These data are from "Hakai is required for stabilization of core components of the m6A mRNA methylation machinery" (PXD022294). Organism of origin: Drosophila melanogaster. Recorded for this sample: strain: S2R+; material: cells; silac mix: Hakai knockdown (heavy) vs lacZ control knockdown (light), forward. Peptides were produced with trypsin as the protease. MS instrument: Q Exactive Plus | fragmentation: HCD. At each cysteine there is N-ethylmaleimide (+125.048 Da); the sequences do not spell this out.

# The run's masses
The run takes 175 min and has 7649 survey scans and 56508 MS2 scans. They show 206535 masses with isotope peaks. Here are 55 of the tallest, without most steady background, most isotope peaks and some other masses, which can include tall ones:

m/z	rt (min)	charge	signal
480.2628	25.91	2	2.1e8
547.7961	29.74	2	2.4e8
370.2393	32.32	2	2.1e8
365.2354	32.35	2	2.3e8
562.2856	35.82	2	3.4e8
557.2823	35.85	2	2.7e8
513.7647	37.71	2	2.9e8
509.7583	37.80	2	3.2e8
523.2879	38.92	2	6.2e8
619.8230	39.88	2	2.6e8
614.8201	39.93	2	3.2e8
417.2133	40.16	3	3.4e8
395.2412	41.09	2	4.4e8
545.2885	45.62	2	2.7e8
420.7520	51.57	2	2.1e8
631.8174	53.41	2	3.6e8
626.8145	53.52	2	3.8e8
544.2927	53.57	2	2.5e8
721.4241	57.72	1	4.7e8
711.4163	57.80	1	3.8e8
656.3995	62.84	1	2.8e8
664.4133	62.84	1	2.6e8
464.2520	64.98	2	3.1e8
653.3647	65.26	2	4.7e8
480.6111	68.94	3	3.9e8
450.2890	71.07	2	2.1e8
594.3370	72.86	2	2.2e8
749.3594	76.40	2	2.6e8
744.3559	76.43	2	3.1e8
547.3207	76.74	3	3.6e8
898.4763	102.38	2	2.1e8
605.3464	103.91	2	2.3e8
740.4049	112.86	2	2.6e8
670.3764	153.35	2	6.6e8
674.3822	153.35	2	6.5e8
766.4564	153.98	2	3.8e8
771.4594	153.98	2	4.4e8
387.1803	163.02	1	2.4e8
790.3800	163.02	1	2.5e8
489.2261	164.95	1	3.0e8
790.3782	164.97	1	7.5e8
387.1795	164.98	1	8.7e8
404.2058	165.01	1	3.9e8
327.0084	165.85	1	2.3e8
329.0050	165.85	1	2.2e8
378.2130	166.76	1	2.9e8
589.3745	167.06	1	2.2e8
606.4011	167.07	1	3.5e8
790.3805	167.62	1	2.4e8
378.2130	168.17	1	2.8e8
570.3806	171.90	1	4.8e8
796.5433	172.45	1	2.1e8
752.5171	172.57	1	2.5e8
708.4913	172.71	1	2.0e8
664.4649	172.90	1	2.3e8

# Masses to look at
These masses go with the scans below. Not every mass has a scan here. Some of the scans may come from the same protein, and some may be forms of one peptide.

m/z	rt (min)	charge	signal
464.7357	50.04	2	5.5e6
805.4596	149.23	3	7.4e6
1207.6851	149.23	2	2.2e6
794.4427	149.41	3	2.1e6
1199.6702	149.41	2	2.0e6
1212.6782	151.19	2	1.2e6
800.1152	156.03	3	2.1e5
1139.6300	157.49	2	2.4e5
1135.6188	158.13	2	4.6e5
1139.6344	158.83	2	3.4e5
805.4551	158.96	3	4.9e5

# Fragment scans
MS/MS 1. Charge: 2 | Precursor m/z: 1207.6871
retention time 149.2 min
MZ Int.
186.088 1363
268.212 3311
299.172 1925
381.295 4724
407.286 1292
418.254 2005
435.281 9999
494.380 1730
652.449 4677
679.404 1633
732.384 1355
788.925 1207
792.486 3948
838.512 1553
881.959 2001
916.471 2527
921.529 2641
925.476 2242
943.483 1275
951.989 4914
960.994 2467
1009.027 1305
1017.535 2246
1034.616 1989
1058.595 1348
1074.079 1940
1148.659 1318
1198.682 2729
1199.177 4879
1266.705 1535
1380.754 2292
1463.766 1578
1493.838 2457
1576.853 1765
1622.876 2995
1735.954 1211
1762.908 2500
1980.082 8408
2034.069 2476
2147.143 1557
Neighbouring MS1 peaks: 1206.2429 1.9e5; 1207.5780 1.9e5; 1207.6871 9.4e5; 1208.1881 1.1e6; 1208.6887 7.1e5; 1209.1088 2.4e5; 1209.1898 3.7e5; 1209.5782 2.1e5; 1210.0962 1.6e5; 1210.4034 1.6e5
Assignment: K[+8.0142]GQLPFIELNGEEIADSAIIIK[+8.0142]
Conf.: secure, 99%
Protein: Failed axon connections (fax, Q95RI5)
Peak labels: b(4) (435.281), y(18) (1980.082), b(18)-H2O^2 (951.989), precursor-NH3^2 (1199.177), y(3) (381.295), y(6) (652.449), b(7) (792.486), y(2) (268.212), y(15) (1622.876), precursor-H2O^2 (1198.682), b(8) (921.529), b(17)-H2O^2 (916.471), b(16) (1762.908), b(19) (2034.069), b(18)^2 (960.994), y(14) (1493.838), y(13) (1380.754), b(19)^2 (1017.535), b(17)^2 (925.476), b(4)-NH3 (418.254), b(16)^2 (881.959), b(9) (1034.616), b(20)^2 (1074.079), internal-GQL (299.172), b(14) (1576.853), y(4) (494.380), b(6) (679.404), b(13) (1463.766), b(20) (2147.143), y(8) (838.512), y(12) (1266.705), internal-GQ (186.088), b(13)^2 (732.384), b(10) (1148.659), b(19)-NH3^2 (1009.027), a(4) (407.286), y(16) (1735.954), b(14)^2 (788.925)

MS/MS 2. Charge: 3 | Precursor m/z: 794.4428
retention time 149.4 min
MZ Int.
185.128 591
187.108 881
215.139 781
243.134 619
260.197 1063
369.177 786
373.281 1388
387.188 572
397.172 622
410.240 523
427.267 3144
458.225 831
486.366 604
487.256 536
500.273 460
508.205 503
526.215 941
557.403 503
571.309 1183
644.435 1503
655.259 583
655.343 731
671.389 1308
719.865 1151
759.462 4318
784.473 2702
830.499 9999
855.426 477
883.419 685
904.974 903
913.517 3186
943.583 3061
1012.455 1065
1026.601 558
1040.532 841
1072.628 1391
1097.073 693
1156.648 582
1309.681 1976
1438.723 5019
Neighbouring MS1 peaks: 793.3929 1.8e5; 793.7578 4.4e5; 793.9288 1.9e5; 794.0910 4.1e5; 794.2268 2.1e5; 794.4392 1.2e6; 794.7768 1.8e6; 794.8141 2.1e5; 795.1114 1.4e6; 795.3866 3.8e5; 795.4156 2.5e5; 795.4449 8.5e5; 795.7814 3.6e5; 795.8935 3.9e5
Assignment: KGQLPFIELN[-17.0265]GEEIADSAIIIK
Conf.: favoured, 70%
Protein: Failed axon connections (fax, Q95RI5), if the peptide is right
Peak labels: y(8) (830.499), b(13) (1438.723), y(7) (759.462), b(8) (913.517), b(4) (427.267), y(9) (943.583), b(7) (784.473), b(12) (1309.681), y(6) (644.435), y(10) (1072.628), y(3) (373.281), b(6) (671.389), b(13)^2 (719.865), y(2) (260.197), internal-IE-CO (215.139), b(12)^2 (655.343), internal-ELN[-17.0265]G (397.172), internal-IE (243.134), y(4) (486.366), internal-IA (185.128), internal-IADS (387.188), b(9) (1026.601), internal-PFIE (487.256), b(4)-NH3 (410.240), y(5) (557.403)

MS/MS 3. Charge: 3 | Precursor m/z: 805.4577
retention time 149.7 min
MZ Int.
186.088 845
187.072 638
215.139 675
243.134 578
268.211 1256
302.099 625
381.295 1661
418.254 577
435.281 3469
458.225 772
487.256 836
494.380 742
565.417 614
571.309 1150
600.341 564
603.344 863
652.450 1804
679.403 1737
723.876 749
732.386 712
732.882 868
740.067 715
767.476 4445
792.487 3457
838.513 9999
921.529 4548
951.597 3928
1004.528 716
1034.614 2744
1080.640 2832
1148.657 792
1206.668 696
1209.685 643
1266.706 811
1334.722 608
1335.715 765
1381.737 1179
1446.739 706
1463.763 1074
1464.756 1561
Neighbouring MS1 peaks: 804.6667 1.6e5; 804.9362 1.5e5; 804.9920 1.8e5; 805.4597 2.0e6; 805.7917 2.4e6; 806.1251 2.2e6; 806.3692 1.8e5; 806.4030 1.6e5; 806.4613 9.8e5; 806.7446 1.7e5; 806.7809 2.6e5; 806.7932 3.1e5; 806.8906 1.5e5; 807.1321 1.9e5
Same neutral mass as scan 1, at another charge. Recurring here: scan 1's b(13), b(13)^2, y(2), y(3), y(4), y(6), y(8) and y(12).
Assignment: K[+8.0142]GQLPFIELNGEEIADSAIIIK[+8.0142]
Conf.: secure, 99%
Protein: Failed axon connections (fax, Q95RI5)
Peak labels: y(8) (838.513), b(8) (921.529), y(7) (767.476), y(9) (951.597), b(4) (435.281), b(7) (792.487), y(10) (1080.640), b(9) (1034.614), y(6) (652.450), b(6) (679.403), y(3) (381.295), b(13) isotope (1464.756), y(2) (268.211), b(13) (1463.763), b(13)^2 isotope (732.882), b(11)^2 (603.344), internal-GQ (186.088), internal-PFIE (487.256), y(12) (1266.706), b(10) (1148.657), b(12) isotope (1335.715), b(13)-NH3^2 (723.876), y(4) (494.380), b(13)^2 (732.386), b(13)-NH3 (1446.739), internal-IE-CO (215.139), y(11) (1209.685), internal-GE (187.072), y(5) (565.417), b(12) (1334.722), internal-IE (243.134), b(4)-NH3 (418.254), internal-PFIEL (600.341)

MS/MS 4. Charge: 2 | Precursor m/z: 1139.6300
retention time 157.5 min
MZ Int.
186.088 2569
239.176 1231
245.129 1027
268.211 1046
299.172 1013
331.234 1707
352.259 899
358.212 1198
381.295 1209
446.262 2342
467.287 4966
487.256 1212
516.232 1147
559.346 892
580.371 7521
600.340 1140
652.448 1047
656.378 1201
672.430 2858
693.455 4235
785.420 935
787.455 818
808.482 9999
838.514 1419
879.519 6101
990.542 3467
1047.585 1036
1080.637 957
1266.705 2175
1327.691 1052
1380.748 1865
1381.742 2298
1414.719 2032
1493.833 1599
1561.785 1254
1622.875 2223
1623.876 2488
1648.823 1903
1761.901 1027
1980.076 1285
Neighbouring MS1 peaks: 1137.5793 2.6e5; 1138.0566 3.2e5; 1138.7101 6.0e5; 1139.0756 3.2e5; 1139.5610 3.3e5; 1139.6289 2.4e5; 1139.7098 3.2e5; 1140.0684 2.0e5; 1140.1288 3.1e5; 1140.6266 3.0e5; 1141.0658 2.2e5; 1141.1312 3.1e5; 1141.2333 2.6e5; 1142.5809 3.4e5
Relative to scan 3, this peptide measures about 136.11 Da lighter. Recurring here: scan 3's y(2), y(3), y(6), y(8), y(10) and y(12). Shifted by that mass: that scan's b(4) to 299.172 (b(3) here), b(7) to 656.378 (b(6) here), b(8) to 785.420 (b(7) here).
Assignment: GQLPFIELNGEEIADSAIIIK[+8.0142]
Conf.: secure, 99%
Protein: Failed axon connections (fax, Q95RI5)
Peak labels: y(18)^2 (990.542), b(2) (186.088), y(15) isotope (1623.876), y(13) isotope (1381.742), y(15) (1622.875), y(12) (1266.705), y(13) (1380.748), y(14) (1493.833), y(8) (838.514), y(18) (1980.076), internal-PFIE (487.256), y(3) (381.295), b(6) (656.378), internal-LPF (358.212), internal-PFIEL (600.340), y(6) (652.448), y(2) (268.211), b(3) (299.172), y(10) (1080.637), b(7) (785.420)

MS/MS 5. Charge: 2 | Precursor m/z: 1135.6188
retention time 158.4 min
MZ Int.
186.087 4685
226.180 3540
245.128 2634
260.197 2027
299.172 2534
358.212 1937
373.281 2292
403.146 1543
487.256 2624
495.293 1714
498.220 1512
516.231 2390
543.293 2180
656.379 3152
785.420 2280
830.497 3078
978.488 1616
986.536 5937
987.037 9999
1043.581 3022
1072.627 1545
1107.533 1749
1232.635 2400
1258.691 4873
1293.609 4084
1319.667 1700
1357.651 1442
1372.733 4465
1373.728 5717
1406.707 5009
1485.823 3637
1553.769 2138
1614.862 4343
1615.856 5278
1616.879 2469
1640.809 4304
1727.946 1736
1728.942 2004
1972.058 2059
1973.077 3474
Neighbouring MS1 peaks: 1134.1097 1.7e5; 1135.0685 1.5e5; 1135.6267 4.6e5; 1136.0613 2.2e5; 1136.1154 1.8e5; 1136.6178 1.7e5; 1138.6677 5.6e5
Compared with scan 4, this peptide measures about 8.02 Da lighter. Shared peaks include that scan's b(2), b(3), b(6) and b(7). Moved by the same mass: scan 4's y(2) to 260.197, y(3) to 373.281, y(8) to 830.497, y(10) to 1072.627, y(12) to 1258.691.
Assignment: GQLPFIELNGEEIADSAIIIK
Conf.: secure, 99%
Protein: Failed axon connections (fax, Q95RI5)
Peak labels: y(18)^2 isotope (987.037), y(18)^2 (986.536), y(13) isotope (1373.728), y(15) isotope (1615.856), y(12) (1258.691), b(2) (186.087), y(13) (1372.733), y(15) (1614.862), y(14) (1485.823), y(18) isotope (1973.077), b(6) (656.379), y(8) (830.497), internal-PF (245.128), internal-PFIE (487.256), b(3) (299.172), y(3) (373.281), b(7) (785.420), b(5) (543.293), y(18) (1972.058), y(2) (260.197), y(16) isotope (1728.942), internal-LPF (358.212), y(16) (1727.946), y(10) (1072.627)

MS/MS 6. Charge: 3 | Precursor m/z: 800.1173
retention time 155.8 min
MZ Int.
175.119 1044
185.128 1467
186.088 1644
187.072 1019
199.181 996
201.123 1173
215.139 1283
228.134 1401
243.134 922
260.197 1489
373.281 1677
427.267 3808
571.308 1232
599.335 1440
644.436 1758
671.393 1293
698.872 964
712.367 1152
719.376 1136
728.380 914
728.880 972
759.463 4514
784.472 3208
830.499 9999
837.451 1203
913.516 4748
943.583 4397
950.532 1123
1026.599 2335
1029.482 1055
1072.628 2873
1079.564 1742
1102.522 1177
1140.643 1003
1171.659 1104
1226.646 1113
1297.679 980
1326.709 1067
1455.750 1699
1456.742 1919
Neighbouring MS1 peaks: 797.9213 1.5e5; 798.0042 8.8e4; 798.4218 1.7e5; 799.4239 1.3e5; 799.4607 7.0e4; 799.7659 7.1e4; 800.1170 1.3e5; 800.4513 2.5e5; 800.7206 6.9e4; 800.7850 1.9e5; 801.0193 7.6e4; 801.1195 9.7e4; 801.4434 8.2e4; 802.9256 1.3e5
Against scan 5, the neutral mass is about 128.11 Da heavier. Recurring here: scan 5's y(2), y(3), y(8) and y(10). Shifted by that mass: that scan's b(5) to 671.393 (b(6) here), b(6) to 784.472 (b(7) here), b(7) to 913.516 (b(8) here).
Assignment: KGQLPFIELNGEEIADSAIIIK
Conf.: secure, 99%
Protein: Failed axon connections (fax, Q95RI5)
Peak labels: y(8) (830.499), b(8) (913.516), y(7) (759.463), y(9) (943.583), b(4) (427.267), b(7) (784.472), y(10) (1072.628), b(9) (1026.599), b(13) isotope (1456.742), y(6) (644.436), b(13) (1455.750), y(3) (373.281), internal-GQ (186.088), y(2) (260.197), internal-IA (185.128), b(11)^2 (599.335), internal-LN (228.134), b(6) (671.393), internal-IE-CO (215.139), b(13)-H2O^2 (719.376), b(12) (1326.709), internal-GE (187.072), b(10) (1140.643), b(13)^2 isotope (728.880), internal-IE (243.134), b(13)^2 (728.380)

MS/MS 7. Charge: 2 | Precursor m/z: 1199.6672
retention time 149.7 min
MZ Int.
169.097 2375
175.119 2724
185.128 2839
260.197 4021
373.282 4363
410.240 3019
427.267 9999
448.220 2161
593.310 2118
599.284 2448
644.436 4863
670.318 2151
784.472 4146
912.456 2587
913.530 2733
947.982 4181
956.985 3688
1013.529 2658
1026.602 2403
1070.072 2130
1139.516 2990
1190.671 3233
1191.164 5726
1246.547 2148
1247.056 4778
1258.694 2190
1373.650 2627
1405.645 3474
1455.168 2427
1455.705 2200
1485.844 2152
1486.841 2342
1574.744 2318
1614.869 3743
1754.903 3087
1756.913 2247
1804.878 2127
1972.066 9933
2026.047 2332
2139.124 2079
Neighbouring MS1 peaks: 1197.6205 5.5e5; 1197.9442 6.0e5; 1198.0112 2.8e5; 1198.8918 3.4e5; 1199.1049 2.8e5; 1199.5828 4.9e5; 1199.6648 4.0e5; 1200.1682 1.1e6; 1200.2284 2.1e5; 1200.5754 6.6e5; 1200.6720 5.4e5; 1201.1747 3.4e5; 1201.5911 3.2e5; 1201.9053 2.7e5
Same neutral mass as scan 6, in a different charge state, but 6 min earlier. Shared peaks include scan 6's b(4), b(7), b(9), y(2), y(3) and y(6).
Assignment: KGQLPFIELNGEEIADSAIIIK
Conf.: probable, 90%
Protein: Failed axon connections (fax, Q95RI5)
Peak labels: b(4) (427.267), y(18) (1972.066), precursor-NH3^2 (1191.164), y(6) (644.436), y(3) (373.282), b(18)-H2O^2 (947.982), b(7) (784.472), y(2) (260.197), y(15) (1614.869), b(18)^2 (956.985), precursor-H2O^2 (1190.671), b(16) (1754.903), b(4)-NH3 (410.240), internal-IA (185.128), b(19)^2 (1013.529), b(17)-H2O^2 (912.456), b(9) (1026.602), b(2)-NH3 (169.097), b(19) (2026.047), y(12) (1258.694), b(20)^2 (1070.072), b(20) (2139.124)

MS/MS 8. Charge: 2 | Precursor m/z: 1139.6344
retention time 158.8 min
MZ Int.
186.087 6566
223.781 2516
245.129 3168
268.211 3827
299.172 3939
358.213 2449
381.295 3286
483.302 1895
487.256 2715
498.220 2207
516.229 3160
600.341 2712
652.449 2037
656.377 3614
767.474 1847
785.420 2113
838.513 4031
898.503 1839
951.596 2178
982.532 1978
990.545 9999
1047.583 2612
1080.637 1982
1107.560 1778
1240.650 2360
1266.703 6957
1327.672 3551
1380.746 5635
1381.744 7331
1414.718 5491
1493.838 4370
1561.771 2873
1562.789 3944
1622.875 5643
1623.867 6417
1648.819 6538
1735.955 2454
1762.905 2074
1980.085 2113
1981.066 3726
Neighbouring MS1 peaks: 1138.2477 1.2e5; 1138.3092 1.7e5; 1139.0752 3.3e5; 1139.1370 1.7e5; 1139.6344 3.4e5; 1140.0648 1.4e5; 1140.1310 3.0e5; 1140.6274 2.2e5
Same precursor as scan 4. Recurring here: scan 4's y(8), y(10), y(12), y(13), y(14), y(15), y(18) and y(18)^2.
Assignment: GQLPFIELNGEEIADSAIIIK[+8.0142]
Conf.: probable, 90%
Protein: Failed axon connections (fax, Q95RI5)
Peak labels: y(18)^2 (990.545), y(13) isotope (1381.744), y(12) (1266.703), b(2) (186.087), y(15) isotope (1623.867), y(15) (1622.875), y(13) (1380.746), y(14) (1493.838), y(8) (838.513), b(3) (299.172), y(2) (268.211), b(6) (656.377), y(3) (381.295), internal-PF (245.129), internal-PFIE (487.256), internal-PFIEL (600.341), y(16) (1735.955), internal-LPF (358.213), y(9) (951.596), b(7) (785.420), y(18) (1980.085), y(6) (652.449), y(10) (1080.637), y(7) (767.474), b(8) (898.503)

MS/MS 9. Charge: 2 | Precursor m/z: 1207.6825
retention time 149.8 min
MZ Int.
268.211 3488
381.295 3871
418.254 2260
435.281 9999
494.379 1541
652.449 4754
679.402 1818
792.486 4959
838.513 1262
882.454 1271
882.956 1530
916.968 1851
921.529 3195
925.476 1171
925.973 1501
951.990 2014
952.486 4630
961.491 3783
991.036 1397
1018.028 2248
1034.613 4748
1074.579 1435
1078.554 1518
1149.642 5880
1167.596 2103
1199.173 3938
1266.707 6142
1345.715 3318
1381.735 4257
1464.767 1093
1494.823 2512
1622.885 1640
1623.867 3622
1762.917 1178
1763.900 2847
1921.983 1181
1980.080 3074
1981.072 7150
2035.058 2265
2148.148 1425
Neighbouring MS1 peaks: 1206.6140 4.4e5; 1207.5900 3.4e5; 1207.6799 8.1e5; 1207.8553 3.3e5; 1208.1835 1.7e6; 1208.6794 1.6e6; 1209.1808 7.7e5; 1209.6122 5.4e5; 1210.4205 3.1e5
The same neutral mass as scan 3, at another charge and at about the same time. The peaks in common include that scan's b(8), b(9), y(2), y(3), y(4), y(6), y(8) and y(12).
Assignment: K[+8.0142]GQLPFIELNGEEIADSAIIIK[+8.0142]
Conf.: secure, 99%
Protein: Failed axon connections (fax, Q95RI5)
Peak labels: b(4) (435.281), y(18) isotope (1981.072), y(12) (1266.707), b(7) (792.486), y(6) (652.449), b(9) (1034.613), b(18)-NH3^2 (952.486), precursor-NH3^2 (1199.173), y(3) (381.295), y(2) (268.211), b(8) (921.529), y(18) (1980.080), b(4)-NH3 (418.254), b(18)-H2O^2 (951.990), b(17)-NH3^2 (916.968), b(6) (679.402), y(15) (1622.885), y(4) (494.379), b(17)^2 isotope (925.973), y(8) (838.513), b(16) (1762.917), b(17)^2 (925.476)

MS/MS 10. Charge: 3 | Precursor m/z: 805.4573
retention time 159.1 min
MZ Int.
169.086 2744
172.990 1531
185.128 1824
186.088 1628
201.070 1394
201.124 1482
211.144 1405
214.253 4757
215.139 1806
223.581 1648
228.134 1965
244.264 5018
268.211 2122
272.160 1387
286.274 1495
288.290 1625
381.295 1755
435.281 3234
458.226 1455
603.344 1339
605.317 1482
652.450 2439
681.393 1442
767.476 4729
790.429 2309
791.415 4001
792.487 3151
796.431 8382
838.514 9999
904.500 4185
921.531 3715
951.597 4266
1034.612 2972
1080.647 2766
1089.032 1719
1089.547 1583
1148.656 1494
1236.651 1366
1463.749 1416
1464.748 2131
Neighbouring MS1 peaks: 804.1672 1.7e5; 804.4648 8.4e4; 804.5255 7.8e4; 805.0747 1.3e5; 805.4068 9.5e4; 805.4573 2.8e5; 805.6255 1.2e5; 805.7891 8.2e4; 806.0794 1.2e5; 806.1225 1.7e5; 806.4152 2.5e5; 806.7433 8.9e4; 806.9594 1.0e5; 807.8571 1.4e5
Same neutral mass as scan 9, at another charge, but 9 min later. The peaks in common include that scan's b(4), b(7), b(8), b(9), y(2), y(3), y(6) and y(8).
Assignment: K[+8.0142]GQLPFIELNGEEIADSAIIIK[+8.0142]
Conf.: secure, 99%
Protein: Failed axon connections (fax, Q95RI5)
Peak labels: y(8) (838.514), y(7) (767.476), y(9) (951.597), b(8)-NH3 (904.500), b(8) (921.531), b(4) (435.281), b(7) (792.487), b(9) (1034.612), y(10) (1080.647), y(6) (652.450), y(2) (268.211), internal-LN (228.134), internal-IA (185.128), y(3) (381.295), internal-GQ (186.088), b(10) (1148.656), internal-LP (211.144), internal-SAI (272.160), b(11)^2 (603.344)

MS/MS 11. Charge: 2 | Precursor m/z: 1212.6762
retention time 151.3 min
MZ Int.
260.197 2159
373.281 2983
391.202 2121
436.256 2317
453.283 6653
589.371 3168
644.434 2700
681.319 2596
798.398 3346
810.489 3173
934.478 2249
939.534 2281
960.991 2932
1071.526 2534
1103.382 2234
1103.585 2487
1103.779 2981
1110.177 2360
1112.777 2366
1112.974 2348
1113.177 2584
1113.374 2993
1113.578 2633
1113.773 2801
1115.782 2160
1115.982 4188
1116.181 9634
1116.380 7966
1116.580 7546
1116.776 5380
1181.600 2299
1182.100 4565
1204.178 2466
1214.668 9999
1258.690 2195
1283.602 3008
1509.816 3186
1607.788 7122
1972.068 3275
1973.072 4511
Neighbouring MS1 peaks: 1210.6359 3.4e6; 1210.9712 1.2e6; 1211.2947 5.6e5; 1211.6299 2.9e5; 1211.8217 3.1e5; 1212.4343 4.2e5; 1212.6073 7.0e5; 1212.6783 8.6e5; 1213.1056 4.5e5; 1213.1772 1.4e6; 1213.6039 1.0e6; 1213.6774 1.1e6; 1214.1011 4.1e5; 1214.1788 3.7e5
Assignment: no reliable match

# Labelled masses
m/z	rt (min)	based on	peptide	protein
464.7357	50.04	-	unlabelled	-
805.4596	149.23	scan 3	K[+8.0142]GQLPFIELNGEEIADSAIIIK[+8.0142]	fax
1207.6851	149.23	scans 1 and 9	K[+8.0142]GQLPFIELNGEEIADSAIIIK[+8.0142]	fax
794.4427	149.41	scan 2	KGQLPFIELN[-17.0265]GEEIADSAIIIK (uncertain)	fax, if the peptide is right
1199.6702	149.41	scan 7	KGQLPFIELNGEEIADSAIIIK	fax
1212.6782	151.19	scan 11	unlabelled	-
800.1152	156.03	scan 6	KGQLPFIELNGEEIADSAIIIK	fax
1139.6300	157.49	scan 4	GQLPFIELNGEEIADSAIIIK[+8.0142]	fax
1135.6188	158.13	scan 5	GQLPFIELNGEEIADSAIIIK	fax
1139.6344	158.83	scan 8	GQLPFIELNGEEIADSAIIIK[+8.0142]	fax
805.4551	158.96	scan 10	K[+8.0142]GQLPFIELNGEEIADSAIIIK[+8.0142]	fax

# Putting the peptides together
- Scans 1, 3, 4, 5, 6, 7, 8, 9 and 10: 2 peptides of Failed axon connections (fax, Q95RI5). These scans cover residues 151-172 of its 418 residues. Scan 2 may belong here too.